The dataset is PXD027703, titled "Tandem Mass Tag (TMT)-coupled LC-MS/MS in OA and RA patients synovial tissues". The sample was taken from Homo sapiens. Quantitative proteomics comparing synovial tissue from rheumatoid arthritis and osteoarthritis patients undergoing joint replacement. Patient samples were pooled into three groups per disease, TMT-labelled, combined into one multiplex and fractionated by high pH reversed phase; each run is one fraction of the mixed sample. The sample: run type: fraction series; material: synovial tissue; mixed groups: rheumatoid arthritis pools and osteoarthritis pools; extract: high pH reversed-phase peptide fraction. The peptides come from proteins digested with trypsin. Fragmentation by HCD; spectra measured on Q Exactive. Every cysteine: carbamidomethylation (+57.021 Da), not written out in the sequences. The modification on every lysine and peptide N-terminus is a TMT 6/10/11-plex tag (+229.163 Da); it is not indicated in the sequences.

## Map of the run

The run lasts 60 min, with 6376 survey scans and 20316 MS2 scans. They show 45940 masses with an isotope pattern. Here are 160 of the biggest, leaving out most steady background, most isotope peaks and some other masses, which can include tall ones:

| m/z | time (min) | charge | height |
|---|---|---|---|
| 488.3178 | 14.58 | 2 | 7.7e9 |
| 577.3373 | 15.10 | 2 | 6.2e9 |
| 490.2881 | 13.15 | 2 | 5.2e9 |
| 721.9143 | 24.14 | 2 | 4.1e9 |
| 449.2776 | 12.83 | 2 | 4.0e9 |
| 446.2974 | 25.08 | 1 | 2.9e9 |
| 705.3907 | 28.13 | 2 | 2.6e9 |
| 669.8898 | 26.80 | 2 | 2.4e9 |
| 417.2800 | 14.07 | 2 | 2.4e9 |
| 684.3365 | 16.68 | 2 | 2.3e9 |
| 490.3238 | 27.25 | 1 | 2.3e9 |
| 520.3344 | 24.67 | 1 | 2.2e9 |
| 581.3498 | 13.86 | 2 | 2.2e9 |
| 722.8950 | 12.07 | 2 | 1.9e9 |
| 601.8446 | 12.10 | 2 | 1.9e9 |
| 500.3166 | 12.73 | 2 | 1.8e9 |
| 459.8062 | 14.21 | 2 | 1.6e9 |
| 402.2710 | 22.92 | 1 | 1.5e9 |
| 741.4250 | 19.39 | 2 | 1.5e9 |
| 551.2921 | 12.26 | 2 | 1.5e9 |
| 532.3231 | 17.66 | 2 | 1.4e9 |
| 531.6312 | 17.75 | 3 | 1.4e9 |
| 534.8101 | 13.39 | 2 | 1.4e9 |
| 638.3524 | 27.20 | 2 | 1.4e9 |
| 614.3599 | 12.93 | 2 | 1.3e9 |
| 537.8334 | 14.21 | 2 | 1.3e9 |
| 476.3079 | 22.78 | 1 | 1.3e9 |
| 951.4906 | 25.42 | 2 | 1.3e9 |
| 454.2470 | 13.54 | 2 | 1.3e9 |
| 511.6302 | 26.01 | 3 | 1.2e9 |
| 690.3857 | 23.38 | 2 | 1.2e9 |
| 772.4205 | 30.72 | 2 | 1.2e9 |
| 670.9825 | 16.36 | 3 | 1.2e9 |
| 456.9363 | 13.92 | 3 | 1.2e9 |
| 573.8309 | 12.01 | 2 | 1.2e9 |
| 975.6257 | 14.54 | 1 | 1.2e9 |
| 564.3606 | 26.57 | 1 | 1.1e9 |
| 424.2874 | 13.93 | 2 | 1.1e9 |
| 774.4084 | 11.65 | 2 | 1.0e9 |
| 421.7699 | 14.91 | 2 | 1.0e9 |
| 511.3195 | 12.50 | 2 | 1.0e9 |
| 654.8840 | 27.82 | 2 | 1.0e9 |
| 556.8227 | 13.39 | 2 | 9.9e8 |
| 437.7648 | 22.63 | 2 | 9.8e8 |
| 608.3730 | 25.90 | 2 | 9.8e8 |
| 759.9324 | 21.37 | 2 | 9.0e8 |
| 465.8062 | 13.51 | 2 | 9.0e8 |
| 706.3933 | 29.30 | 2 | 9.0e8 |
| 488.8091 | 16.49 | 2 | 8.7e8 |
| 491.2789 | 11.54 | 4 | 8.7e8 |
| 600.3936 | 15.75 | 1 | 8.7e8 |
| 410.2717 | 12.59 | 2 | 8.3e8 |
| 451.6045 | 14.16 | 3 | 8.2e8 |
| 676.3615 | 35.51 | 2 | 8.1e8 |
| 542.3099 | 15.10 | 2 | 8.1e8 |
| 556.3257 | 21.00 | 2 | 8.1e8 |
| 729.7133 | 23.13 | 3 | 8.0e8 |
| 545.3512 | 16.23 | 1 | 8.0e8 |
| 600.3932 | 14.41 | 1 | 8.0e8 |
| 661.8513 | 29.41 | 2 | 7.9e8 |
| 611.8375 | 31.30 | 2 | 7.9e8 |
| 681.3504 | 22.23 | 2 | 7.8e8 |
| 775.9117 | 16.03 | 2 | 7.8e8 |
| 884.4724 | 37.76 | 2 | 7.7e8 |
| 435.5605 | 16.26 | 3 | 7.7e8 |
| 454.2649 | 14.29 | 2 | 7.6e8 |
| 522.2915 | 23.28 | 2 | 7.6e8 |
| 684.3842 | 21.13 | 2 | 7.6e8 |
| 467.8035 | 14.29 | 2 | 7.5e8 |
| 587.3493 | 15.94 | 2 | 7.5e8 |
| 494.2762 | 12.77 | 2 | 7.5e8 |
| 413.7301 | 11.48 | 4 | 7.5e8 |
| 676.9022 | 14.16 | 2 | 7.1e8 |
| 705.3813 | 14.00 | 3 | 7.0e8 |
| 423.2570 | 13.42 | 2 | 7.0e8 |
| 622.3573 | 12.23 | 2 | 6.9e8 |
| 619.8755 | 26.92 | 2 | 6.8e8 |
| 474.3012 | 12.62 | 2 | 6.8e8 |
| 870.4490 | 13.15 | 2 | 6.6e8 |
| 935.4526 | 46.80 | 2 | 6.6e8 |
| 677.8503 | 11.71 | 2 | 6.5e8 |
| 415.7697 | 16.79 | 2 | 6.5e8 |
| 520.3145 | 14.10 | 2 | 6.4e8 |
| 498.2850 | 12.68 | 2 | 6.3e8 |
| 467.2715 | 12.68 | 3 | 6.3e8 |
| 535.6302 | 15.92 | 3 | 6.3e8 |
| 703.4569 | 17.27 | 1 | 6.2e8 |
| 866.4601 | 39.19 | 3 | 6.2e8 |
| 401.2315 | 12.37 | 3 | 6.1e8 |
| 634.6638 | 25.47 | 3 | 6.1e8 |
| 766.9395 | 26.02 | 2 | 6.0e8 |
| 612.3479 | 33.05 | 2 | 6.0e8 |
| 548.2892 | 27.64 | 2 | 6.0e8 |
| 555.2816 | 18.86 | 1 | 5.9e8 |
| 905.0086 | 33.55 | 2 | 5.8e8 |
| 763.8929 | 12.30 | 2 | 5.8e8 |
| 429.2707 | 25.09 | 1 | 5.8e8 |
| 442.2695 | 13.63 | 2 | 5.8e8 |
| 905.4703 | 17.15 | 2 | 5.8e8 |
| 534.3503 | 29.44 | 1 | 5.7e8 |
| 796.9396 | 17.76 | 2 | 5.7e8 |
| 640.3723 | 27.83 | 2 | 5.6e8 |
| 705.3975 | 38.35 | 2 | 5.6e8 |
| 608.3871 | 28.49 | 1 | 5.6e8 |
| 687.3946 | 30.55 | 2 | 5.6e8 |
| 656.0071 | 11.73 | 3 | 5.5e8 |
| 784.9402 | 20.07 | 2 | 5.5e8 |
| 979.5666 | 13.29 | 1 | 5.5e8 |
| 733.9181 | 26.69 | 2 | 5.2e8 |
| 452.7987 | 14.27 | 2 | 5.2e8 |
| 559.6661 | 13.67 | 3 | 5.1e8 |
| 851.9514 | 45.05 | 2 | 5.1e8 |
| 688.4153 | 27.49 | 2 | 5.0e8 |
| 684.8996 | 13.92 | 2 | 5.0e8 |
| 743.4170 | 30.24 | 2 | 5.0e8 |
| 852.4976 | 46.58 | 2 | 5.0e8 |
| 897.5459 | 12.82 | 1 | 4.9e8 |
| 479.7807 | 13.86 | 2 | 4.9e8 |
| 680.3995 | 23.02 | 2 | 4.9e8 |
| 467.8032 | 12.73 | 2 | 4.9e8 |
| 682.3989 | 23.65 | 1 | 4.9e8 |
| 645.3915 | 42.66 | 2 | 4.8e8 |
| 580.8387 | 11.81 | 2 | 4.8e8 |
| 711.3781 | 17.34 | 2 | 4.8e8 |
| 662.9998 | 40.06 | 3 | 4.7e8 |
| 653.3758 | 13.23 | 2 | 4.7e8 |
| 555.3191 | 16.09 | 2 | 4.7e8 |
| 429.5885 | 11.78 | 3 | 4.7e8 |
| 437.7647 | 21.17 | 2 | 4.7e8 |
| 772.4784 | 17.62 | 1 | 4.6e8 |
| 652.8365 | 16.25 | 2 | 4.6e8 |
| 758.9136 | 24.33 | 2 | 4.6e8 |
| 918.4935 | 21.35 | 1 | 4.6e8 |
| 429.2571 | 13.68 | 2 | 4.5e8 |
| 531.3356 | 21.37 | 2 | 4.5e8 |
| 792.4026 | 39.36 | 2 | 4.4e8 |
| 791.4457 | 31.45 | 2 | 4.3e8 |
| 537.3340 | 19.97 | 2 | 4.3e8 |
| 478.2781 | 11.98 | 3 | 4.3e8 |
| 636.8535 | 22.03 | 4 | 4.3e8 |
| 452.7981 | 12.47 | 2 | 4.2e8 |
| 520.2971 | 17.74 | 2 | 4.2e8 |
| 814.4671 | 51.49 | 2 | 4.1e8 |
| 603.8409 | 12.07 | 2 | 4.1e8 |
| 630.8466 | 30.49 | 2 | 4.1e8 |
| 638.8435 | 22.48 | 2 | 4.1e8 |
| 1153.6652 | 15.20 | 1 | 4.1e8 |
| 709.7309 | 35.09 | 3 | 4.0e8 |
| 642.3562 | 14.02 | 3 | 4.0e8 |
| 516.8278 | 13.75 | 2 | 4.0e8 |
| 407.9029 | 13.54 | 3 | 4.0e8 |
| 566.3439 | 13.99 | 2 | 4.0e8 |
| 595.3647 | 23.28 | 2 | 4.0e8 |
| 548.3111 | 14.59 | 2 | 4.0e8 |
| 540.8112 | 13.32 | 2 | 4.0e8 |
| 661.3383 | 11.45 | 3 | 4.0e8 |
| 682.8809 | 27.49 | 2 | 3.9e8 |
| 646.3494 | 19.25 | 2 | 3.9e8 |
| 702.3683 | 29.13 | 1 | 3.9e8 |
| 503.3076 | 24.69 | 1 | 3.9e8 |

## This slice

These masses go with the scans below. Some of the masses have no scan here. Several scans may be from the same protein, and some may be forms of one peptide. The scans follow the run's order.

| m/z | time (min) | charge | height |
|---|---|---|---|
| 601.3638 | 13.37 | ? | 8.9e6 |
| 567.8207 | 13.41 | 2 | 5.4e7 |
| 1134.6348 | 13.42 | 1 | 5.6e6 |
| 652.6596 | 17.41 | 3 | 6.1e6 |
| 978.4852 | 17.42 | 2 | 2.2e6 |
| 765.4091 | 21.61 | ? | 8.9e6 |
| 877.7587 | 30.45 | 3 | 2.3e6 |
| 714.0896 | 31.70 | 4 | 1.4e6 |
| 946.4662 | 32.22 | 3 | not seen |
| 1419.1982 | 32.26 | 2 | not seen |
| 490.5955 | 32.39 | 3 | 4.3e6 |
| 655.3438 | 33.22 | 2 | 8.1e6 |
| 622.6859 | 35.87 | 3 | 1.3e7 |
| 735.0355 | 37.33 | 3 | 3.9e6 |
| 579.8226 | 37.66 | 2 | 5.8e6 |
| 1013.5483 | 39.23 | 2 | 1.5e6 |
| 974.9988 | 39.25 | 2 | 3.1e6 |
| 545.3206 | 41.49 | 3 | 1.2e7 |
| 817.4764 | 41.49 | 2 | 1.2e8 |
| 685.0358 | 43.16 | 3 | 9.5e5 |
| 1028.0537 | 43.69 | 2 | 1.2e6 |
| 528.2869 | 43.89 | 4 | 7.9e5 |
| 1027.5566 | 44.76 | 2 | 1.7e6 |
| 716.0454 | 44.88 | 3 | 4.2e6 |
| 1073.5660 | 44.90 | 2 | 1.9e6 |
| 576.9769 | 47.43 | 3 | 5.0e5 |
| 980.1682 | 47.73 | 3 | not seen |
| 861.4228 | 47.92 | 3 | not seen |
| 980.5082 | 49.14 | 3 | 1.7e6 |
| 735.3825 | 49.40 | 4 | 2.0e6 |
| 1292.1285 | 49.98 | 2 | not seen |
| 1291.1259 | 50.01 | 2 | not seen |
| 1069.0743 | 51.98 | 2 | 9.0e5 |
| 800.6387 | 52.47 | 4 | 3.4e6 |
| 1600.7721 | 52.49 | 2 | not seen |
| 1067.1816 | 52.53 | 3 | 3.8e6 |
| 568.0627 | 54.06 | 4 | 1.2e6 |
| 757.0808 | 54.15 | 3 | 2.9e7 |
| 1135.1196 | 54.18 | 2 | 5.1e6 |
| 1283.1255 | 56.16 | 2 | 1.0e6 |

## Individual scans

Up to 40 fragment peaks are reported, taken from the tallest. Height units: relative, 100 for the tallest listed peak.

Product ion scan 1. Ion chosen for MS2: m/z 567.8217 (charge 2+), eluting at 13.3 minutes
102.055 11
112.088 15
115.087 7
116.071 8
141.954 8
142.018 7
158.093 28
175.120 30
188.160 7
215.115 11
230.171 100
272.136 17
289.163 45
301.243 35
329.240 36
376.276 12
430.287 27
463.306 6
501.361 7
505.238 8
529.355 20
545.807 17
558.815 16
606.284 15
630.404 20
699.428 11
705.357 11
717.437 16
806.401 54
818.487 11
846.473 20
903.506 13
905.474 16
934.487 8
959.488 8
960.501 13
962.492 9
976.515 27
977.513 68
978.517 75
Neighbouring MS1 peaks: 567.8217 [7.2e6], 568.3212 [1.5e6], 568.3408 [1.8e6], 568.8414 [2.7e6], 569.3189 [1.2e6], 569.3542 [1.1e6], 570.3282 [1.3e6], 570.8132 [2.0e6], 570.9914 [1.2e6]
Assigned peaks: immonium E 102.055, immonium R-NH3 112.088, y1-NH3 158.093, y1 175.120, y2-NH3 215.115, intact tag 230.171, y3-NH3 272.136, y3 289.163, a1 301.243, b1 329.240, b2 430.287, a3 501.361, y5 505.238, b3 529.355, prec-H2O++ 558.815, y6 606.284, b4 630.404, b5-H2O 699.428, y7 705.357, b5 717.437, y8 806.401, a6 818.487, b6 846.473, b7 903.506
Matches:
1. VTVTSEGGR | 99%
Source protein: Basement membrane-specific heparan sulfate proteoglycan core protein (HSPG2, P98160)

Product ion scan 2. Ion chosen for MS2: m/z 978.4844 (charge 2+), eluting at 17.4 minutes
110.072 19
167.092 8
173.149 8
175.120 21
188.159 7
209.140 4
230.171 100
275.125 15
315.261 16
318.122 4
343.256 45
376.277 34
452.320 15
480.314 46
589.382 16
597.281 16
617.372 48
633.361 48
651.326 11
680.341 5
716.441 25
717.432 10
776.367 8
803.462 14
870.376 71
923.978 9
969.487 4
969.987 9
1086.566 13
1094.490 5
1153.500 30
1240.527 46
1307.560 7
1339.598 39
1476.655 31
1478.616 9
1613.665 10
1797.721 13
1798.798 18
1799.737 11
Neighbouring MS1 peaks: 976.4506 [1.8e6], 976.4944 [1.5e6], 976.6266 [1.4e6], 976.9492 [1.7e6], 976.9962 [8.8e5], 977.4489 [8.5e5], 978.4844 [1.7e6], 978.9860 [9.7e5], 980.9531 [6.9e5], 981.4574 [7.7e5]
Assigned peaks: immonium H 110.072, y1 175.120, intact tag 230.171, int(HH) 275.125, a1 315.261, y2-NH3 318.122, b1 343.256, a2 452.320, b2 480.314, a3 589.382, y4 597.281, b3 617.372, b11++ 680.341, b4 716.441, y7 870.376, prec-H2O++ 969.487, prec-H2O++ 13C 969.987, y10 1153.500, y11 1240.527, y12 1339.598, y13 1476.655
Matches:
1. LHHVSPADSGEYVCR | 99%
Source protein: Basement membrane-specific heparan sulfate proteoglycan core protein (HSPG2, P98160)

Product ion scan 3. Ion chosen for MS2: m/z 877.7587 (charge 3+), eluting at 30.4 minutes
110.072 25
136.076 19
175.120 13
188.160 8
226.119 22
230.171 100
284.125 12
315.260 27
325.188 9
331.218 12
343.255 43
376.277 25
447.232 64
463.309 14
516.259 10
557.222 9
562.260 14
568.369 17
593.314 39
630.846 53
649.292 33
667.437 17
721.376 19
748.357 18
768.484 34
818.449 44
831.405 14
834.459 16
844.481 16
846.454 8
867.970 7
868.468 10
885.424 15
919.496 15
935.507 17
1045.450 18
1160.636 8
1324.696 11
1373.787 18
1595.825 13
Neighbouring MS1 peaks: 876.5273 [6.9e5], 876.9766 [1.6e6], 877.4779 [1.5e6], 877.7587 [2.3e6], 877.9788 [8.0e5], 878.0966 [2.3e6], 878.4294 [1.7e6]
Assigned peaks: immonium H 110.072, immonium Y 136.076, y1 175.120, int(PQ) 226.119, intact tag 230.171, int(PAD) 284.125, a1 315.260, int(PQV) 325.188, b1 343.255, y5 447.232, int(PADSGE) 557.222, y6 562.260, b3 568.369, y7 649.292, b4 667.437, y8 748.357, b5 768.484, y9 885.424, y10 1045.450, b11 1324.696
Matches:
1. IPQVTPADSGEYVCHVSN[Deamidated]GAGSR | 99%
Source protein: Basement membrane-specific heparan sulfate proteoglycan core protein (HSPG2, P98160)

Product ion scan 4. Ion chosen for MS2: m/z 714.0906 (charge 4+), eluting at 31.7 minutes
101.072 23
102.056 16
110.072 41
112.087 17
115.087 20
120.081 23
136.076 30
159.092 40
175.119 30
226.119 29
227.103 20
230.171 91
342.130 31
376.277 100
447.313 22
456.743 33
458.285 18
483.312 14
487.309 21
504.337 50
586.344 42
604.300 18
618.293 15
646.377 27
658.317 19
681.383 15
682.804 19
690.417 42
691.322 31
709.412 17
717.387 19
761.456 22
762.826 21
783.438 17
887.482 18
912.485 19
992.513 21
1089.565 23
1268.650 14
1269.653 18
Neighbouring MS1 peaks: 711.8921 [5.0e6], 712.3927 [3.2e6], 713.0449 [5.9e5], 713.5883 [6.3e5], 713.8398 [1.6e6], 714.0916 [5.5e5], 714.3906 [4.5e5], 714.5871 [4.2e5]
Assigned peaks: immonium Q 101.072, immonium E 102.056, immonium H 110.072, immonium Y 136.076, immonium W 159.092, int(PQ) 226.119, int(PE) 227.103, intact tag 230.171, int(PED) 342.130, y1 376.277, b6++ 456.743, b3 483.312, y2-NH3 487.309, y2 504.337, b8++ 618.293, b4 646.377, b9++ 682.804, y3 690.417, y4 761.456, b10++ 762.826, b5 783.438, b6 912.485
Matches:
1. GPVYHEYCECPEDPQAWQK as its M+2 isotope | 99%
Source protein: Protein O-glucosyltransferase 3 (POGLUT3, Q7Z4H8)

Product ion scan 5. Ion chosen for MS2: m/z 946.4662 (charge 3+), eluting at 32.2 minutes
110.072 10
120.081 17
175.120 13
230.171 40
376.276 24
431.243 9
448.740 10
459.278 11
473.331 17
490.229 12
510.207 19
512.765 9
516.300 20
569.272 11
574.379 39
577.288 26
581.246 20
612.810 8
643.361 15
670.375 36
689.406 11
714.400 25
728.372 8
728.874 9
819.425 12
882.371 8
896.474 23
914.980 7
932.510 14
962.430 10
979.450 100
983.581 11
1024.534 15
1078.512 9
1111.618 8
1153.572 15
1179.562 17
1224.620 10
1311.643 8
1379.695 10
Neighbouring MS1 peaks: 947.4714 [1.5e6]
Assigned peaks: immonium F 120.081, y1 175.120, intact tag 230.171, b3 459.278, y9++ 490.229, b4 516.300, y5 569.272, b6 670.375, b8 896.474, y9-NH3 962.430, y9 979.450, b9 1024.534, y10 1078.512, b10 1153.572, y11 1179.562, b11 1224.620, b12 1311.643, y13 1379.695
Matches:
1. AASGPGPEQEASFTVTVPPSEGSSYR | 99%
Source protein: Basement membrane-specific heparan sulfate proteoglycan core protein (HSPG2, P98160)

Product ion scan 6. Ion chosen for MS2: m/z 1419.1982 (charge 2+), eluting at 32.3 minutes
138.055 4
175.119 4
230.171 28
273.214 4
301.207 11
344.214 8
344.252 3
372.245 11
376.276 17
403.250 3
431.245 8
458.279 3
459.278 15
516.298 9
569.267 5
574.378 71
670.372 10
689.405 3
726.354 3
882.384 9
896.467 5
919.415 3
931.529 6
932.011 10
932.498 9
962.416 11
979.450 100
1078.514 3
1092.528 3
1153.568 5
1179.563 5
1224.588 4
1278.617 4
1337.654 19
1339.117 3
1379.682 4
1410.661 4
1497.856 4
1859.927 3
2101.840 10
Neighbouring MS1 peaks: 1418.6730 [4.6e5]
The same neutral mass as scan 5, in a different charge state and at about the same time. The peaks in common include scan 5's b8, b10, y1, y5, y9, y10, y11 and y13.
Assigned peaks: y1 175.119, intact tag 230.171, a1 273.214, b1 301.207, a2 344.252, b2 372.245, b3 459.278, b4 516.298, y5 569.267, b6 670.372, y8 882.384, b8 896.467, y9-NH3 962.416, y9 979.450, y10 1078.514, b10 1153.568, y11 1179.563, y12 1278.617, y13 1379.682
Matches:
1. AASGPGPEQEASFTVTVPPSEGSSYR | 99%
Source protein: Basement membrane-specific heparan sulfate proteoglycan core protein (HSPG2, P98160)

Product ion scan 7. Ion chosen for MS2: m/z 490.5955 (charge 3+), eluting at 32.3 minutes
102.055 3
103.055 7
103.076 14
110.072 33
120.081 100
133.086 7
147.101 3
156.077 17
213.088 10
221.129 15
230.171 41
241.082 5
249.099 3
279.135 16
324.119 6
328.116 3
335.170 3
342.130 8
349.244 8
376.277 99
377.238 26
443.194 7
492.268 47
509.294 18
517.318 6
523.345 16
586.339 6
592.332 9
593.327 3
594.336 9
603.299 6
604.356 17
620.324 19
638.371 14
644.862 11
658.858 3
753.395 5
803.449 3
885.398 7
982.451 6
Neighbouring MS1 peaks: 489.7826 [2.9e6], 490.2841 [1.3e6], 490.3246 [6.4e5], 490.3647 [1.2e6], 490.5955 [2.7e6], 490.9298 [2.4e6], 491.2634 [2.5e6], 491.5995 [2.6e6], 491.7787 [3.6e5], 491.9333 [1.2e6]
Assigned peaks: immonium F 120.081, int(PD) 213.088, intact tag 230.171, int(PDD) 328.116, a1 349.244, y1 376.277, b1 377.238, b2 492.268, y2 523.345, a3 592.332, b3-NH3 603.299, b3 620.324, y3 638.371, y4 753.395
Matches:
1. FDQPDDFK | 99%
Source protein: Basement membrane-specific heparan sulfate proteoglycan core protein (HSPG2, P98160)

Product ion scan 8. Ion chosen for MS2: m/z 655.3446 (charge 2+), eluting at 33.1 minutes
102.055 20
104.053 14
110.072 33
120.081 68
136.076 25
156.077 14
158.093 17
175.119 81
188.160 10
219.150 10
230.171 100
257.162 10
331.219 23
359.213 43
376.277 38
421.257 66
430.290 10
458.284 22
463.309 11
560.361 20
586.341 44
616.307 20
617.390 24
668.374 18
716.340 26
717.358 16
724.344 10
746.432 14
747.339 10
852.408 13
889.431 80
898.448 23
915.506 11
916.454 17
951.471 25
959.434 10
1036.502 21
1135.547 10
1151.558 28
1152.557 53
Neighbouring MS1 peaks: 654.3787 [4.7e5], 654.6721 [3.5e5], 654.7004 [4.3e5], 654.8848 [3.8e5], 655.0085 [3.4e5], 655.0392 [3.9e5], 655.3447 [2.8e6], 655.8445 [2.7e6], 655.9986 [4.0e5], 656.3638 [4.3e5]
Assigned peaks: immonium E 102.055, immonium M 104.053, immonium F 120.081, y1-NH3 158.093, y1 175.119, intact tag 230.171, y2-NH3 257.162, a1 331.219, b1 359.213, y3 421.257, a2 430.290, b2 458.284, b3 586.341, y6 724.344, y7 852.408, b6 889.431, y8 951.471, b7 1036.502
Matches:
1. EVQMGDFVR | 99%
Source protein: Peptidyl-prolyl cis-trans isomerase FKBP10 (FKBP10, Q96AY3)

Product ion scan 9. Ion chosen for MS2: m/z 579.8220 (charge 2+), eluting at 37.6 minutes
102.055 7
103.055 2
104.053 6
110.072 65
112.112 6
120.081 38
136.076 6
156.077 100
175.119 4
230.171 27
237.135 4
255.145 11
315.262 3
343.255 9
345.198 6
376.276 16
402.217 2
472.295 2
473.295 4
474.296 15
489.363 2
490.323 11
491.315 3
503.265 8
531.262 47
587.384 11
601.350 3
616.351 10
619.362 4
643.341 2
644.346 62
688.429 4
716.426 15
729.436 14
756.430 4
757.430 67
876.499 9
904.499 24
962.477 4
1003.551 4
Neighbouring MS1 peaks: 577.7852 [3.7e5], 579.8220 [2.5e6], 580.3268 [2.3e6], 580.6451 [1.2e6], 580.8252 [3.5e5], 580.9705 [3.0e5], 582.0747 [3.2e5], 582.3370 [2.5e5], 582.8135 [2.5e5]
Assigned peaks: immonium E 102.055, immonium H 110.072, immonium F 120.081, y1 156.077, intact tag 230.171, y2-H2O 237.135, y2 255.145, b1 345.198, b2 402.217, a3 503.265, b3 531.262, a4 616.351, b4 644.346, a5 729.436, b5 757.430, a6 876.499, b6 904.499
Matches:
1. DGELLFVH | 99%
Source protein: Calpain-2 catalytic subunit (CAPN2, P17655)

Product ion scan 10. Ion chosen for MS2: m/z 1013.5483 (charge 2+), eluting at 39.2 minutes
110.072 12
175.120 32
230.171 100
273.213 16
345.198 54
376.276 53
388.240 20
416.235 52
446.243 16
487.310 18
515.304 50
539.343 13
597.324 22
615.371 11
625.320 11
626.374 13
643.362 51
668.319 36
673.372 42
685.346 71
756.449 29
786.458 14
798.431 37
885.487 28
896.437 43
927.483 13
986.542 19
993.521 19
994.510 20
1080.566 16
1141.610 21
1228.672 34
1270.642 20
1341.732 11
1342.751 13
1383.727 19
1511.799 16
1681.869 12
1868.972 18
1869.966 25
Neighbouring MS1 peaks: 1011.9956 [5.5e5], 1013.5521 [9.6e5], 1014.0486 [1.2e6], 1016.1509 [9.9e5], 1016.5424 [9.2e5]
Assigned peaks: y1 175.120, intact tag 230.171, b1 345.198, a2 388.240, b2 416.235, a3 487.310, b3 515.304, a4 615.371, b4 643.362, y6-NH3 668.319, y6 685.346, b5 756.449, y7 798.431, b6 885.487, y8 927.483, b7 986.542, y10 1141.610, b9 1228.672, y11 1270.642, b10 1341.732, y12 1383.727, y13 1511.799, y15 1681.869
Matches:
1. DAVQLETLELPPGCVR | 99%
Source protein: Peptidyl-prolyl cis-trans isomerase FKBP10 (FKBP10, Q96AY3)

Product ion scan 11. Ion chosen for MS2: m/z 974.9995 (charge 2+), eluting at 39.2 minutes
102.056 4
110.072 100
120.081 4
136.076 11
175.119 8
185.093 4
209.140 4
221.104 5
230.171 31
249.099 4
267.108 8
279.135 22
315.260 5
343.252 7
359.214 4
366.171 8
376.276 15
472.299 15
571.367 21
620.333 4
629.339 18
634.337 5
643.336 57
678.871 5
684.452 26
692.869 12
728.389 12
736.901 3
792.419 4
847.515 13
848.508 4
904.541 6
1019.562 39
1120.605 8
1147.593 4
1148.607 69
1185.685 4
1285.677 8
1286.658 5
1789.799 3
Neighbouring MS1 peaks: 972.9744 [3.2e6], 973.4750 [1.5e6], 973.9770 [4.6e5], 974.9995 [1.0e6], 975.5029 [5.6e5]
Assigned peaks: immonium E 102.056, immonium H 110.072, immonium Y 136.076, int(SP) 185.093, intact tag 230.171, int(EH-H2O) 249.099, int(EH) 267.108, y2 279.135, a1 315.260, b1 343.252, y3 366.171, b2 472.299, b3 571.367, b9-H2O++ 634.337, b9++ 643.336, b4 684.452, b10++ 692.869, b11++ 728.389, b12++ 792.419, b5 847.515, b6 904.541, b7 1019.562, a8 1120.605, b8 1148.607, b9 1285.677
Matches:
1. IEVLYGDEHVAQSPY | 99%
Source protein: Protein O-glucosyltransferase 3 (POGLUT3, Q7Z4H8)

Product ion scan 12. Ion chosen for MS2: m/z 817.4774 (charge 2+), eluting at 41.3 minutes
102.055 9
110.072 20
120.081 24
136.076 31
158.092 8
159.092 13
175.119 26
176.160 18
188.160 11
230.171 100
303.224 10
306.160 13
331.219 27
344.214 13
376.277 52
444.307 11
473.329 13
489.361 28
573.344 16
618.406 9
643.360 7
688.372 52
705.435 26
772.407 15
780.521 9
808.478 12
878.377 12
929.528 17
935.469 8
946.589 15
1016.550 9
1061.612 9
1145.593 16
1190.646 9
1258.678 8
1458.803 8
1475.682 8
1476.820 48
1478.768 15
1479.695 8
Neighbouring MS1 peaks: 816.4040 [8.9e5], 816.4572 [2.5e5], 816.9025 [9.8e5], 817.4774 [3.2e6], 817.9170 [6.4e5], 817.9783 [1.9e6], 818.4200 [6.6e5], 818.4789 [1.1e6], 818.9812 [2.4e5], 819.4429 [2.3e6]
Assigned peaks: immonium E 102.055, intact tag 230.171, a1 303.224, b1 331.219, y1 376.277, b2 444.307, y2 489.361, b3 573.344, y3 618.406, y9-H2O++ 643.360, b4 688.372, y4 705.435, prec-H2O++ 808.478, b6 929.528, y6 946.589, b7 1016.550, y7 1061.612, b8 1145.593, y8 1190.646, b9 1258.678
Matches:
1. TLEDQLSELK | 50%
2. TLEDQLSEIK | 50%
The sequence fits with Ile and with Leu.
Source protein: Myosin-2 (MYH2, Q9UKX2) (or a close relative)

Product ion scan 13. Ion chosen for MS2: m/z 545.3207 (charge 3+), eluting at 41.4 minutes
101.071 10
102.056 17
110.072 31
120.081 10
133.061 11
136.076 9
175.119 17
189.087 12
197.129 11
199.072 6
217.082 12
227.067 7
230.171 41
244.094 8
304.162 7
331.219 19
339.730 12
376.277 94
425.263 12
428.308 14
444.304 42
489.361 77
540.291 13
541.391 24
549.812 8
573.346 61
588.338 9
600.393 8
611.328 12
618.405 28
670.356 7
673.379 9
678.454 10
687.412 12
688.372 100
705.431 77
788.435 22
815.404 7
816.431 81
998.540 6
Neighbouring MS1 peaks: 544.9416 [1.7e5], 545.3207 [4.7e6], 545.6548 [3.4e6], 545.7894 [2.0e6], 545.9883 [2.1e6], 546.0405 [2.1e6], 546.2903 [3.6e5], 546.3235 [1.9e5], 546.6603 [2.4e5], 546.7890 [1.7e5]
Assigned peaks: immonium Q 101.071, immonium E 102.056, int(SE-CO) 189.087, int(SE-H2O) 199.072, int(SE) 217.082, intact tag 230.171, int(DQ) 244.094, b1 331.219, y1 376.277, b2 444.304, y2 489.361, b3 573.346, y3-H2O 600.393, y3 618.405, b4-H2O 670.356, b4 688.372, y4 705.431, a5 788.435, b5 816.431, b7-H2O 998.540
Matches:
1. TLEDQLSELK | 50%
2. TLEDQLSEIK | 50%
The sequence fits with Ile and with Leu.
Source protein: Myosin-2 (MYH2, Q9UKX2) (or a close relative)

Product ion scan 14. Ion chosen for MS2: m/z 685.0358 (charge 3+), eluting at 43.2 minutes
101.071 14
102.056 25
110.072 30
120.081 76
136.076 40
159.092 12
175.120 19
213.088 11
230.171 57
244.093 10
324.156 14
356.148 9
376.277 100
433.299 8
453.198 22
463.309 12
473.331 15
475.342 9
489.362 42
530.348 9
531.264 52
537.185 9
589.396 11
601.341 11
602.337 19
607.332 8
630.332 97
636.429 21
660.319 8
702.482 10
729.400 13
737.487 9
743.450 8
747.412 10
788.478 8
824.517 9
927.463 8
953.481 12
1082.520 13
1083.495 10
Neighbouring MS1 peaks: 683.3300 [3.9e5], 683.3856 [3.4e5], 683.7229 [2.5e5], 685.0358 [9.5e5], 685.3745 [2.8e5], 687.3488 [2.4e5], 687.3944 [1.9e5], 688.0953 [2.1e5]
Assigned peaks: immonium E 102.056, immonium F 120.081, intact tag 230.171, int(PPE) 324.156, int(PEE) 356.148, y1 376.277, int(PPEE) 453.198, y2 489.362, b3 531.264, a4 602.337, b4 630.332, y3 636.429, y4 737.487, y5 824.517, b7 953.481, b8 1082.520
Matches:
1. DGEVPPEEFSTFIK | 99%
Source protein: Peptidyl-prolyl cis-trans isomerase FKBP10 (FKBP10, Q96AY3)

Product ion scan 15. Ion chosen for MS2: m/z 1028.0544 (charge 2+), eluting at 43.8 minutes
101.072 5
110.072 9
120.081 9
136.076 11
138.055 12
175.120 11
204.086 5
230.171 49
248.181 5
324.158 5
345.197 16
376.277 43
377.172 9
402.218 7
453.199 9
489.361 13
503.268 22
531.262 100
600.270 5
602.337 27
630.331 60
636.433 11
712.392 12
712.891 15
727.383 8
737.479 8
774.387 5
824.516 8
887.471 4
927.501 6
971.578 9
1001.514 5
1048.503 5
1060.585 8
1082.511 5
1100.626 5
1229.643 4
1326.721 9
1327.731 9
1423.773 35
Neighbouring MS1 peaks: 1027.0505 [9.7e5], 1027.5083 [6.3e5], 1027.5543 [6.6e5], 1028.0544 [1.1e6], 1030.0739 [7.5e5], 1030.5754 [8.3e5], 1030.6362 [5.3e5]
Assigned peaks: immonium F 120.081, intact tag 230.171, int(PPE) 324.158, b1 345.197, y1 376.277, b2 402.218, int(PPEE) 453.199, y2 489.361, a3 503.268, b3 531.262, int(PPEEF) 600.270, a4 602.337, b4 630.331, y3 636.433, y10++ 712.392, y10++ 13C 712.891, b5 727.383, y4 737.479, y5 824.516, y6 971.578, b8 1082.511, y7 1100.626, y9 1326.721, y9 13C 1327.731, y10 1423.773
Matches:
1. DGEVPPEEFSTFIK as its M+2 isotope | 99%
Source protein: Peptidyl-prolyl cis-trans isomerase FKBP10 (FKBP10, Q96AY3)

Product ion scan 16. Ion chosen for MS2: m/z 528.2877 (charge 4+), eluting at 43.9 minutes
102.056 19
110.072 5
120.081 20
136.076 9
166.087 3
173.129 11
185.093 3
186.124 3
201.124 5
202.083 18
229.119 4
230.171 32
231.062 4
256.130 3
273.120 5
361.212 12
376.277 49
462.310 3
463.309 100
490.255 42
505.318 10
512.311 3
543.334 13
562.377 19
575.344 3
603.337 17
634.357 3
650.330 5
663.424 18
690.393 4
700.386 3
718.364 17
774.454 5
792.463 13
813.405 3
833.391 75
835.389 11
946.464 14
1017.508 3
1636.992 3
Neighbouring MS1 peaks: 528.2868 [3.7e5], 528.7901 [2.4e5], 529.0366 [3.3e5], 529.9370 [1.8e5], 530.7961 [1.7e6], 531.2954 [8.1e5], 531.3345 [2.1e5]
Assigned peaks: immonium E 102.056, int(TV-CO) 173.129, int(TV) 201.124, int(SN) 202.083, int(ID) 229.119, intact tag 230.171, int(DD) 231.062, int(ASN) 273.120, b1 361.212, y1 376.277, y2 463.309, b2 490.255, y3 562.377, a3 575.344, b3 603.337, y4 663.424, b4 718.364, y5-H2O 774.454, y5 792.463, b5 833.391, b6 946.464, b7 1017.508
Matches:
1. MEIDDLASNVETVSK as its M+1 isotope | 98%
Source protein: Myosin-2 (MYH2, Q9UKX2)

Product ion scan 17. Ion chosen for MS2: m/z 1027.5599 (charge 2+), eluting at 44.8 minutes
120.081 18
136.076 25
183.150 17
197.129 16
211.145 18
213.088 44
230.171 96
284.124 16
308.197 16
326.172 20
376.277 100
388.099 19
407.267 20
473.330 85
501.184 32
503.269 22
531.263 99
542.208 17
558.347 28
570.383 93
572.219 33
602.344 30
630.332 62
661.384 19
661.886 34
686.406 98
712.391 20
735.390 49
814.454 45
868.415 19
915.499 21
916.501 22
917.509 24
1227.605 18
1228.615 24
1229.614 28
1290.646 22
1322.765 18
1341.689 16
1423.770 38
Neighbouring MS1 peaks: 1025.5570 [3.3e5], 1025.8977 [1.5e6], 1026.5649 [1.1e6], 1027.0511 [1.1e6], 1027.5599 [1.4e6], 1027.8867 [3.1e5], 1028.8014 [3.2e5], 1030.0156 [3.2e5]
Assigned peaks: immonium F 120.081, intact tag 230.171, int(EVP) 326.172, y1 376.277, a3 503.269, b3 531.263, b4 630.332, y10++ 712.391, y10 1423.770
Matches:
1. DGEVPPEEFSTFIK as its M+1 isotope | 35%
Source protein: Peptidyl-prolyl cis-trans isomerase FKBP10 (FKBP10, Q96AY3), if the peptide is right

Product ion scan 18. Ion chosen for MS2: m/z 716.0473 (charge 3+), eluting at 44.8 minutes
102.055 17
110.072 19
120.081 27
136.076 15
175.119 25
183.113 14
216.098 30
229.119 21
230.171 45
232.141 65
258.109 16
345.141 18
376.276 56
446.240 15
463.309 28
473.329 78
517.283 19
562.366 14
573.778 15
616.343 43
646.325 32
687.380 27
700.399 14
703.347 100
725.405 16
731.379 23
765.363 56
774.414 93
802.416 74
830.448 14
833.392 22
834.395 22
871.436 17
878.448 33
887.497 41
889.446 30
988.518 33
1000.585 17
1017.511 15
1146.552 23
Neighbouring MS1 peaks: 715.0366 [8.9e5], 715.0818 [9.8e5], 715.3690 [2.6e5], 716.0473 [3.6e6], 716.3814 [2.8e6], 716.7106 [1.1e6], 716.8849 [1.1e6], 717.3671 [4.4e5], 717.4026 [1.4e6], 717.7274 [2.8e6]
Assigned peaks: immonium E 102.055, y1 175.119, int(SQ) 216.098, intact tag 230.171, y2 232.141, int(QE) 258.109, int(SQE) 345.141, b3 517.283, y6 616.343, b4 646.325, y7 687.380, b5 703.347, y8 774.414, b6 802.416, b7-H2O 871.436, y9 887.497, b7 889.446, y10 1000.585, b8 1017.511, b9 1146.552
Matches:
1. DTAEGVSQELISAGLVDGR | 99%
Source protein: Serine/threonine-protein kinase OSR1 (OXSR1, O95747)

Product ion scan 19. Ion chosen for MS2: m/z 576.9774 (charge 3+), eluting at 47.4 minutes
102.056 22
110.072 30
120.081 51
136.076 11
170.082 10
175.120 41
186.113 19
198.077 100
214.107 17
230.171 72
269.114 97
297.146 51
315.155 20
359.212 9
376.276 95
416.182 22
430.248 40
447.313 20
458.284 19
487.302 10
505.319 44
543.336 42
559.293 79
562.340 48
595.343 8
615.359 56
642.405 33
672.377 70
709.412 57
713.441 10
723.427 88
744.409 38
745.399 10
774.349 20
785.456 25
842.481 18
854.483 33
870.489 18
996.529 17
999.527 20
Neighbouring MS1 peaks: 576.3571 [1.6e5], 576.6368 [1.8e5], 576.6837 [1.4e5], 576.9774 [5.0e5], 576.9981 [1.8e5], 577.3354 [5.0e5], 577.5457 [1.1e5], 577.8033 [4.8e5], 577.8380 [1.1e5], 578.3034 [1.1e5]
Assigned peaks: immonium E 102.056, immonium H 110.072, immonium F 120.081, y1 175.120, intact tag 230.171, b1 359.212, b2 430.248, b3 543.336, b4 642.405, b5 713.441, y6 774.349, b6 842.481
Matches:
1. EAIVAEIEDFHAR | 99%
Source protein: Mitogen-activated protein kinase 7 (MAPK7, Q13164)

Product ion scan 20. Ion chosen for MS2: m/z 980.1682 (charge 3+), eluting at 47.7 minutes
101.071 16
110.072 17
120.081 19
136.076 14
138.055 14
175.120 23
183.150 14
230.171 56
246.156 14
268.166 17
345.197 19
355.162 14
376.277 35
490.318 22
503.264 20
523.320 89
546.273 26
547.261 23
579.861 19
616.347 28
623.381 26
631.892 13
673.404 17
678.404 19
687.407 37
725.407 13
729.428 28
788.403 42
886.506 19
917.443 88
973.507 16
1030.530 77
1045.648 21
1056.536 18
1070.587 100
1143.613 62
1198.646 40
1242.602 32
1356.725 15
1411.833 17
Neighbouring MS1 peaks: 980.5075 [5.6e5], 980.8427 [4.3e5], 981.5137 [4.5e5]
Assigned peaks: immonium Q 101.071, y1 175.120, intact tag 230.171, y2 246.156, y4 503.264, b5++ 523.320, b6++ 579.861, y5 616.347, b7++ 623.381, b8-H2O++ 678.404, b8++ 687.407, y6 729.428, y8 973.507, b5 1045.648
Matches:
1. KLETDISQM[Oxidation]QGEMEDILQEAR | 50%
2. KLETDISQMQGEM[Oxidation]EDILQEAR | 50%
The fragments leave the site open.
Source protein: Myosin-2 (MYH2, Q9UKX2)

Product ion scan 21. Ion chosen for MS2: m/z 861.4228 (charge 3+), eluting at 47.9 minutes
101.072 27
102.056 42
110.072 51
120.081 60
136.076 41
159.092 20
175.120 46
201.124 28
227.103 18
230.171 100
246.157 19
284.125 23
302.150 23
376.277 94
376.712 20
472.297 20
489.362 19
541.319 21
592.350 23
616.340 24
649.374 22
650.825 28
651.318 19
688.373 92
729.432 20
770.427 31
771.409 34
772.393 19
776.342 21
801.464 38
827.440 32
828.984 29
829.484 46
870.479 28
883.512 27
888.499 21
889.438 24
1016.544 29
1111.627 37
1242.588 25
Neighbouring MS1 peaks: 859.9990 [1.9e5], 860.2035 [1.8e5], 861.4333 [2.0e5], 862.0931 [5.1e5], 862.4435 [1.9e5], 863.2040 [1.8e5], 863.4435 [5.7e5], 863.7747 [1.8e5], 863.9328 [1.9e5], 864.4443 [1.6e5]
Assigned peaks: immonium Q 101.072, immonium E 102.056, y1 175.120, intact tag 230.171, y2 246.157, b2 472.297, y5 616.340, b4 688.373, y6 729.432, b5 801.464, y7-NH3 827.440, b6-H2O 870.479, b6 888.499, b7 1016.544
Matches:
1. LETDISQMQGEM[Oxidation]EDILQEAR as its M+1 isotope | 50%
2. LETDISQM[Oxidation]QGEMEDILQEAR as its M+1 isotope | 40%
The fragments leave the site open.
Source protein: Myosin-2 (MYH2, Q9UKX2)

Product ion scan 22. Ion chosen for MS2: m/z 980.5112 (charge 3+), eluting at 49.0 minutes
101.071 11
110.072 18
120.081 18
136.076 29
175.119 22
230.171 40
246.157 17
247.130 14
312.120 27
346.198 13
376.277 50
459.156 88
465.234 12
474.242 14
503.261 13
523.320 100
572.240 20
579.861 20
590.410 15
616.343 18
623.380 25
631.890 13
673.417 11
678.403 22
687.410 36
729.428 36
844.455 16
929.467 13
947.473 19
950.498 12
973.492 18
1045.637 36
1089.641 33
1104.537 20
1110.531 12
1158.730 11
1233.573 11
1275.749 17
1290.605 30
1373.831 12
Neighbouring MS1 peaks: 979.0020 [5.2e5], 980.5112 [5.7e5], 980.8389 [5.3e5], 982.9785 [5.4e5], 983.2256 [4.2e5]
Assigned peaks: immonium Q 101.071, y1 175.119, intact tag 230.171, y2 246.157, y4 503.261, b5++ 523.320, b6++ 579.861, y5 616.343, b7++ 623.380, b8-H2O++ 678.403, b8++ 687.410, y6 729.428, y7 844.455, y8 973.492, b5 1045.637, y9 1104.537, b6 1158.730, y10 1233.573, y11 1290.605
Matches:
1. KLETDISQM[Oxidation]QGEMEDILQEAR as its M+1 isotope | 98%
Source protein: Myosin-2 (MYH2, Q9UKX2)

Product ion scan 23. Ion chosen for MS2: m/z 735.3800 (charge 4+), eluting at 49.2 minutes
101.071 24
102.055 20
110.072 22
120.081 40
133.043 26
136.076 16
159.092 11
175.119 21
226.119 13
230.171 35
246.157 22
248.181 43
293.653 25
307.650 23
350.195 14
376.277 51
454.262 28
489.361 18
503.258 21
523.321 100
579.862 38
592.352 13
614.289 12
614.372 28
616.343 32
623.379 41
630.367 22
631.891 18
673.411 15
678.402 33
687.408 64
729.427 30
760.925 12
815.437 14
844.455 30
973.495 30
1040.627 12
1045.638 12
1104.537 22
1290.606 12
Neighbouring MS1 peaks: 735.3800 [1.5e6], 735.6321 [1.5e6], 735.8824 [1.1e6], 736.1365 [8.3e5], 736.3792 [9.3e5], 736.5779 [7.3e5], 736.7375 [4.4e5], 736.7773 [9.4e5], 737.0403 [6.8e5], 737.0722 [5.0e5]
Assigned peaks: immonium Q 101.071, immonium E 102.055, y1 175.119, intact tag 230.171, y2 246.157, y4 503.258, b5++ 523.321, b6++ 579.862, b7-H2O++ 614.372, y5 616.343, b7++ 623.379, b8-H2O++ 678.402, b8++ 687.408, y6 729.427, b9++ 760.925, y7 844.455, y8 973.495, b5 1045.638, y9 1104.537, y11 1290.606
Matches:
1. KLETDISQM[Oxidation]QGEMEDILQEAR | 99%
Source protein: Myosin-2 (MYH2, Q9UKX2)

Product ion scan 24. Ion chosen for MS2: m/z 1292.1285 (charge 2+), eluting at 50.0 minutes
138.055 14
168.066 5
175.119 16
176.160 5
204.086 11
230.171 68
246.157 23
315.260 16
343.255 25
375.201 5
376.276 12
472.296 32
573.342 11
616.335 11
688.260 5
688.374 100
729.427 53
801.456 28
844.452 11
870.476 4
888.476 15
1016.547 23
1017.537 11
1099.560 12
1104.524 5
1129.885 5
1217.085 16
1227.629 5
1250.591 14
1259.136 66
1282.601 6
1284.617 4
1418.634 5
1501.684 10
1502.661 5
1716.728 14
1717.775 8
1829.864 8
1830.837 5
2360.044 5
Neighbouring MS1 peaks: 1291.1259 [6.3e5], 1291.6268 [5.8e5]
Assigned peaks: y1 175.119, intact tag 230.171, y2 246.157, a1 315.260, b1 343.255, y3 375.201, b2 472.296, b3 573.342, y5 616.335, b4 688.374, y6 729.427, b5 801.456, y7 844.452, b6-H2O 870.476, b6 888.476, b7 1016.547, y9 1104.524, prec-NH3++ 1282.601, y16-CH4SO 1829.864
Matches:
1. LETDISQM[Oxidation]QGEMEDILQEAR as its M+2 isotope | 90%
2. LETDISQMQGEM[Oxidation]EDILQEAR as its M+2 isotope | 5%
The fragments leave the site open.
Source protein: Myosin-2 (MYH2, Q9UKX2)

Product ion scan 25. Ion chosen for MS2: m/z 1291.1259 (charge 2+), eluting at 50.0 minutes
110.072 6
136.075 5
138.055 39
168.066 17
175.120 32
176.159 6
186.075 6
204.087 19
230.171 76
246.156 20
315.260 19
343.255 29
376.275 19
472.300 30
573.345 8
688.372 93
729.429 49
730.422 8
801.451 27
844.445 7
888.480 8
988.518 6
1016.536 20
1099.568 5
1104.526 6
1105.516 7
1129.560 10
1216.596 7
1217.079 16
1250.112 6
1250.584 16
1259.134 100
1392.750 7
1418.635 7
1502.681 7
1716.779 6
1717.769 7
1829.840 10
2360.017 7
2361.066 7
Relative to scan 23, the neutral mass is about 357.25 Da lighter. Shared peaks include scan 23's y1, y2, y6, y7 and y9. Shifted by that mass: scan 23's b5 to 688.372 (b4 here).
Assigned peaks: y1 175.120, intact tag 230.171, y2 246.156, a1 315.260, b1 343.255, b2 472.300, b3 573.345, b4 688.372, y6 729.429, b5 801.451, y7 844.445, b6 888.480, b7 1016.536, y9 1104.526, y12 1418.635, y15-CH4SO 1716.779, y15-CH4SO 13C 1717.769
Matches:
1. LETDISQM[Oxidation]QGEMEDILQEAR | 95%
Source protein: Myosin-2 (MYH2, Q9UKX2)

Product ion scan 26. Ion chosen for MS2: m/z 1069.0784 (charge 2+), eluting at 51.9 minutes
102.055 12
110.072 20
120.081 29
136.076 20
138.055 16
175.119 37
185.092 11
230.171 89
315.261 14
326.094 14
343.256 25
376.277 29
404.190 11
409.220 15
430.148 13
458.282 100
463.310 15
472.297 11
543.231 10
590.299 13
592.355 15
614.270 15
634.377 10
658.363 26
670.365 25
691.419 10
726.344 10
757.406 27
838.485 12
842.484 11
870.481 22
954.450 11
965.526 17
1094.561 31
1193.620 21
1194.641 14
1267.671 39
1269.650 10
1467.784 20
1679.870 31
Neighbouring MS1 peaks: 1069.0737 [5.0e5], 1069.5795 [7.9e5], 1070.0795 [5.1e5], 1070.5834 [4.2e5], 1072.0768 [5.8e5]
Assigned peaks: immonium E 102.055, y1 175.119, intact tag 230.171, a1 315.261, b1 343.256, y3 404.190, b2 458.282, b4 670.365, a6 842.484, b6 870.481, y11 1267.671, y13 1467.784, y15 1679.870
Matches:
1. LDPDSIPSPIQVIENDR | 90%
Source protein: Protein transport protein Sec24D (SEC24D, O94855)

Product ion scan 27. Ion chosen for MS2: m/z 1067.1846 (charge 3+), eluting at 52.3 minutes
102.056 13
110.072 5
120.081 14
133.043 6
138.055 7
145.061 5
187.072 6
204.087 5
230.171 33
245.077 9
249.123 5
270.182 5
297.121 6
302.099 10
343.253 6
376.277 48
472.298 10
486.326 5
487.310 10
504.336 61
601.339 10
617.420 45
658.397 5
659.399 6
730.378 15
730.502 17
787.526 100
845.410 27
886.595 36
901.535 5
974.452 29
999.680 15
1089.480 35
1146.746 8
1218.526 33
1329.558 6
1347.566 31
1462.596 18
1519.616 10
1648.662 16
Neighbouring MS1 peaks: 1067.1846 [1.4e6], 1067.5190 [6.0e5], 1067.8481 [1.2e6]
Assigned peaks: immonium E 102.056, immonium F 120.081, immonium C(cam) 133.043, int(SG) 145.061, int(GE) 187.072, intact tag 230.171, int(ED) 245.077, int(TF) 249.123, int(LVG) 270.182, int(EDG) 302.099, b1 343.253, y1 376.277, b2 472.298, y2-H2O 486.326, y2-NH3 487.310, y2 504.336, b3 601.339, y3 617.420, b4 730.378, y4 730.502, y5 787.526, b5 845.410, y6 886.595, b6 974.452, y7 999.680, b7 1089.480, y8 1146.746, b8 1218.526, b9-H2O 1329.558, b9 1347.566, b10 1462.596, b11 1519.616, b12 1648.662
Matches:
1. LEEEDEDEEDGESGCTFLVGLIQK | 99%
Source protein: Calpain-2 catalytic subunit (CAPN2, P17655)

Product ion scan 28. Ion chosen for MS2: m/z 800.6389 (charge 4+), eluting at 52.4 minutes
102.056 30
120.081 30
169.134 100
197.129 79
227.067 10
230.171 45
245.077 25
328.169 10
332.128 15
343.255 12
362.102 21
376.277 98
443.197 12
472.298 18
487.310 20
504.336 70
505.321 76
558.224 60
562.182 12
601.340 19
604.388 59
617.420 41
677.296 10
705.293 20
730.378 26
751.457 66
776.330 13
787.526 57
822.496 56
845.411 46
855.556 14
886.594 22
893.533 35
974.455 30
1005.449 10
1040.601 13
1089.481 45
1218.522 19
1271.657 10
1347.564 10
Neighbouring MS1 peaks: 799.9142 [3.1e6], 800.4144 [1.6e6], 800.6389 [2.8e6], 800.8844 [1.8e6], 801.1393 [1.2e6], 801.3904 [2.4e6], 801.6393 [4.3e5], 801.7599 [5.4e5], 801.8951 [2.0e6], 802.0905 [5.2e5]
Same neutral mass as scan 27, at another charge and at about the same time. Recurring here: that scan's b7, b8, b9, y1, y2, y3, y5 and y6.
Assigned peaks: immonium E 102.056, immonium F 120.081, int(ED-H2O) 227.067, intact tag 230.171, int(ED) 245.077, b1 343.255, y1 376.277, b2 472.298, y2-NH3 487.310, y2 504.336, b3 601.340, y3 617.420, b4 730.378, y5 787.526, b5 845.411, y6 886.594, b6 974.455, b7 1089.481, b8 1218.522, b9 1347.564
Matches:
1. LEEEDEDEEDGESGCTFLVGLIQK | 99%
Source protein: Calpain-2 catalytic subunit (CAPN2, P17655)

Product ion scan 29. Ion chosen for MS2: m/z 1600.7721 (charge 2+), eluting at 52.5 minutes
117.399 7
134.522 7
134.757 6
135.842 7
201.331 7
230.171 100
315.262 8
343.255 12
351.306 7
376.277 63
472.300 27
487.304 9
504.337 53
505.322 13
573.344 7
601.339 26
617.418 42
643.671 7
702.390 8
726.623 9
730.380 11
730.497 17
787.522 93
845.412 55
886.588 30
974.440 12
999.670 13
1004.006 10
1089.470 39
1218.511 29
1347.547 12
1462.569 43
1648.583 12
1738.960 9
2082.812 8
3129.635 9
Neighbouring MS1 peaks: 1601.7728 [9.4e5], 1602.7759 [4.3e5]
Assigned peaks: intact tag 230.171, a1 315.262, b1 343.255, y1 376.277, b2 472.300, y2-NH3 487.304, y2 504.337, a3 573.344, b3 601.339, y3 617.418, a4 702.390, b4 730.380, y4 730.497, y5 787.522, b5 845.412, y6 886.588, b6 974.440, y7 999.670, b7 1089.470, b8 1218.511, b9 1347.547, b10 1462.569
Matches:
1. LEEEDEDEEDGESGCTFLVGLIQK as its M+1 isotope | 99%
Source protein: Calpain-2 catalytic subunit (CAPN2, P17655)

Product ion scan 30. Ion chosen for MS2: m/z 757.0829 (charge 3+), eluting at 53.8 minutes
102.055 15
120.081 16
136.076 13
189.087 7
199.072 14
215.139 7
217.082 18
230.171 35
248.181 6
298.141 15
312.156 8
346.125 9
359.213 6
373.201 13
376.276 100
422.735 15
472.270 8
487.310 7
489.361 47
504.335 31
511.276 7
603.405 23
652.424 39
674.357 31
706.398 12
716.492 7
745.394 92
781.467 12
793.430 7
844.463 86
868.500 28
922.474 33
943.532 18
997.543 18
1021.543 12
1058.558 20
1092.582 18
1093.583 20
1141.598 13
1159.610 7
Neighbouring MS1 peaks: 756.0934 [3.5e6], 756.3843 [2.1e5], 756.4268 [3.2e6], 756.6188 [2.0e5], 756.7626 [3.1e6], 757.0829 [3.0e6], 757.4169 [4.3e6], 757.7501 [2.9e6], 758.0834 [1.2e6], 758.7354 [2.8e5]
Assigned peaks: immonium E 102.055, immonium Y 136.076, int(SE-CO) 189.087, int(SE-H2O) 199.072, int(TL) 215.139, int(SE) 217.082, intact tag 230.171, int(ESE) 346.125, b1 359.213, y1 376.276, y2 489.361, y3 652.424, b4 674.357, b5 745.394, y4 781.467, b6 844.463, y5 868.500, b7 943.532, y6 997.543, b8 1058.558, b9-H2O 1141.598, b9 1159.610
Matches:
1. EVSEAVVDTLESEYLK | 99%
Source protein: Basement membrane-specific heparan sulfate proteoglycan core protein (HSPG2, P98160)

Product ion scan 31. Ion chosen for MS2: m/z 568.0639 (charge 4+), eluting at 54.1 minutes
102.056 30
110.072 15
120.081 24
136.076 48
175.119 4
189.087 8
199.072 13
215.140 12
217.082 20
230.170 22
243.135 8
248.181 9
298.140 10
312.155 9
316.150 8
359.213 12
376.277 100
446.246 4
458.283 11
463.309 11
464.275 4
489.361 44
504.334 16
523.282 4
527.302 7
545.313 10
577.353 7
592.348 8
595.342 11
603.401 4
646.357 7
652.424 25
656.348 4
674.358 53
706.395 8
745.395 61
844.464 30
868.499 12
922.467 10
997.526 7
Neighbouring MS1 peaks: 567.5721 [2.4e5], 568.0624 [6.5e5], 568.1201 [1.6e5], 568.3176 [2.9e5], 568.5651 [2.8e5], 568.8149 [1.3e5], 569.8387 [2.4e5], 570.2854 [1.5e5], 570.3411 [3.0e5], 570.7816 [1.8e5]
Same neutral mass as scan 30, at another charge and at about the same time. Recurring here: that scan's b1, b4, b5, b6, y1, y2, y3 and y5.
Assigned peaks: immonium E 102.056, immonium Y 136.076, int(SE-CO) 189.087, int(SE-H2O) 199.072, int(TL) 215.140, int(SE) 217.082, intact tag 230.170, int(LE) 243.135, int(VSE-H2O) 298.140, int(VSE) 316.150, b1 359.213, y1 376.277, b2 458.283, y2 489.361, b3-H2O 527.302, b3 545.313, y3 652.424, b4-H2O 656.348, b4 674.358, b5 745.395, b6 844.464, y5 868.499
Matches:
1. EVSEAVVDTLESEYLK | 99%
Source protein: Basement membrane-specific heparan sulfate proteoglycan core protein (HSPG2, P98160)

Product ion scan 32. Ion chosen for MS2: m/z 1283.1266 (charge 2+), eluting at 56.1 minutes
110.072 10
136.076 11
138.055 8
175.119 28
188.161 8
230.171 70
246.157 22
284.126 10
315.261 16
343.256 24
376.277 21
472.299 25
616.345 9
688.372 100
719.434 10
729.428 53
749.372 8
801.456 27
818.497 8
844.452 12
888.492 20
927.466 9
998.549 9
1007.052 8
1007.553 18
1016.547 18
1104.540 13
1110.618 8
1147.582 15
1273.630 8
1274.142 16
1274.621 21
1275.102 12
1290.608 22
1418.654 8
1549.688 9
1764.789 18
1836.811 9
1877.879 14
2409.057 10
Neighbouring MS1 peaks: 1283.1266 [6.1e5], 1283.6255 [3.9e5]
Against scan 25, the neutral mass is about 16.00 Da lighter. The peaks in common include that scan's b6, b7, y1, y2, y6, y7, y9 and y12.
Assigned peaks: y1 175.119, intact tag 230.171, y2 246.157, a1 315.261, b1 343.256, b2 472.299, y5 616.345, b4 688.372, y6 729.428, b5 801.456, y7 844.452, b6 888.492, b7-H2O 998.549, b7 1016.547, y9 1104.540, b8 1147.582, prec-H2O++ 1274.142, prec-NH3++ 1274.621, y11 1290.608, y12 1418.654, y13 1549.688, y15 1764.789, b14 1836.811, y16 1877.879
Matches:
1. LETDISQMQGEMEDILQEAR | 99%
Source protein: Myosin-2 (MYH2, Q9UKX2)

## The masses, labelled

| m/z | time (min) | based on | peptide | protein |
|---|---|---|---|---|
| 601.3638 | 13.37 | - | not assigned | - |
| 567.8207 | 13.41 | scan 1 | VTVTSEGGR | HSPG2 |
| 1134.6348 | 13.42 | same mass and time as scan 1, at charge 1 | VTVTSEGGR | HSPG2 |
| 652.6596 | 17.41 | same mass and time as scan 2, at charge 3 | LHHVSPADSGEYVCR | HSPG2 |
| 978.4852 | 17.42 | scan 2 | LHHVSPADSGEYVCR | HSPG2 |
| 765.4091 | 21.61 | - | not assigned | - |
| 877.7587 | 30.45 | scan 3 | IPQVTPADSGEYVCHVSN[Deamidated]GAGSR | HSPG2 |
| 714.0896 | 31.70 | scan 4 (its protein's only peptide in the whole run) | GPVYHEYCECPEDPQAWQK as its M+2 isotope | POGLUT3 (rests on one peptide) |
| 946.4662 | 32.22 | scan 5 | AASGPGPEQEASFTVTVPPSEGSSYR | HSPG2 |
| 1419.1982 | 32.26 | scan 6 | AASGPGPEQEASFTVTVPPSEGSSYR | HSPG2 |
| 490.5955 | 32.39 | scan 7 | FDQPDDFK | HSPG2 |
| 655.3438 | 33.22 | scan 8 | EVQMGDFVR | FKBP10 |
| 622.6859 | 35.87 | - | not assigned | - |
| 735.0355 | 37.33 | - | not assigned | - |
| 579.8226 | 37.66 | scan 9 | DGELLFVH | CAPN2 |
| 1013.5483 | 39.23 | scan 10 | DAVQLETLELPPGCVR | FKBP10 |
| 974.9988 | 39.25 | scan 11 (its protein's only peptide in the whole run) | IEVLYGDEHVAQSPY | POGLUT3 (rests on one peptide) |
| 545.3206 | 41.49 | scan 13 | TLEDQLSELK (I or L uncertain) | MYH2 (or a close relative) |
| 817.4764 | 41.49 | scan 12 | TLEDQLSELK (I or L uncertain) | MYH2 (or a close relative) |
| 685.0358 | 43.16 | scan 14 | DGEVPPEEFSTFIK | FKBP10 |
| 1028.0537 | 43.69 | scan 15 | DGEVPPEEFSTFIK as its M+2 isotope | FKBP10 |
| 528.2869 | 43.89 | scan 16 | MEIDDLASNVETVSK as its M+1 isotope | MYH2 |
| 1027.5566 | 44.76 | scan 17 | DGEVPPEEFSTFIK as its M+1 isotope (only a guess) | FKBP10, if the peptide is right |
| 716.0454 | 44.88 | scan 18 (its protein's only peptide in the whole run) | DTAEGVSQELISAGLVDGR | OXSR1 (rests on one peptide) |
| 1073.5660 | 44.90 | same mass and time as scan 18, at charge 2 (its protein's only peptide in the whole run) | DTAEGVSQELISAGLVDGR | OXSR1 (rests on one peptide) |
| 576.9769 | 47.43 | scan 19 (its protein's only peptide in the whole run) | EAIVAEIEDFHAR | MAPK7 (rests on one peptide) |
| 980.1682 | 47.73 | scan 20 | KLETDISQM[Oxidation]QGEMEDILQEAR (site uncertain) | MYH2 |
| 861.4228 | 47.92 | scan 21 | LETDISQMQGEM[Oxidation]EDILQEAR as its M+1 isotope (site uncertain) | MYH2 |
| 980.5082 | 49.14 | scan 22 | KLETDISQM[Oxidation]QGEMEDILQEAR as its M+1 isotope | MYH2 |
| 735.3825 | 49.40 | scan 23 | KLETDISQM[Oxidation]QGEMEDILQEAR | MYH2 |
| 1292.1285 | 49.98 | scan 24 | LETDISQM[Oxidation]QGEMEDILQEAR as its M+2 isotope (site uncertain) | MYH2 |
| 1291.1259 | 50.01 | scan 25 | LETDISQM[Oxidation]QGEMEDILQEAR | MYH2 |
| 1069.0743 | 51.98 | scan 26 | LDPDSIPSPIQVIENDR | SEC24D |
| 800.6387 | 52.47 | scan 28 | LEEEDEDEEDGESGCTFLVGLIQK | CAPN2 |
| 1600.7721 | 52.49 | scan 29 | LEEEDEDEEDGESGCTFLVGLIQK as its M+1 isotope | CAPN2 |
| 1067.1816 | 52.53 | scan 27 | LEEEDEDEEDGESGCTFLVGLIQK | CAPN2 |
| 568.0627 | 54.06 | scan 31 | EVSEAVVDTLESEYLK | HSPG2 |
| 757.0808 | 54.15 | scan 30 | EVSEAVVDTLESEYLK | HSPG2 |
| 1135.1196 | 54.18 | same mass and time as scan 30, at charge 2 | EVSEAVVDTLESEYLK | HSPG2 |
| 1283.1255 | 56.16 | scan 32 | LETDISQMQGEMEDILQEAR | MYH2 |

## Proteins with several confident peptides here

- Scans 1, 2, 3, 5, 6, 7, 30 and 31: 6 peptides of Basement membrane-specific heparan sulfate proteoglycan core protein (HSPG2, P98160). These scans cover residues 110-125, 453-461, 544-551, 2587-2609, 2780-2794 and 2993-3018 of its 4391 residues.
- Scans 4 and 11: 2 peptides of Protein O-glucosyltransferase 3 (POGLUT3, Q7Z4H8). These scans cover residues 116-130 and 134-152 of its 507 residues.
- Scans 8, 10, 14 and 15: 3 peptides of Peptidyl-prolyl cis-trans isomerase FKBP10 (FKBP10, Q96AY3). These scans cover residues 58-66, 266-281 and 514-527 of its 582 residues. Scan 17 may belong here too.
- Scans 9, 27, 28 and 29: 2 peptides of Calpain-2 catalytic subunit (CAPN2, P17655). These scans cover residues 162-169 and 391-414 of its 700 residues.
- Scans 12, 13, 16, 20, 21, 22, 23, 24, 25 and 32: 4 peptides of Myosin-2 (MYH2, Q9UKX2). These scans cover residues 1232-1246, 1257-1266 and 1735-1755 of its 1941 residues. 1 of the peptides could also come from a close relative.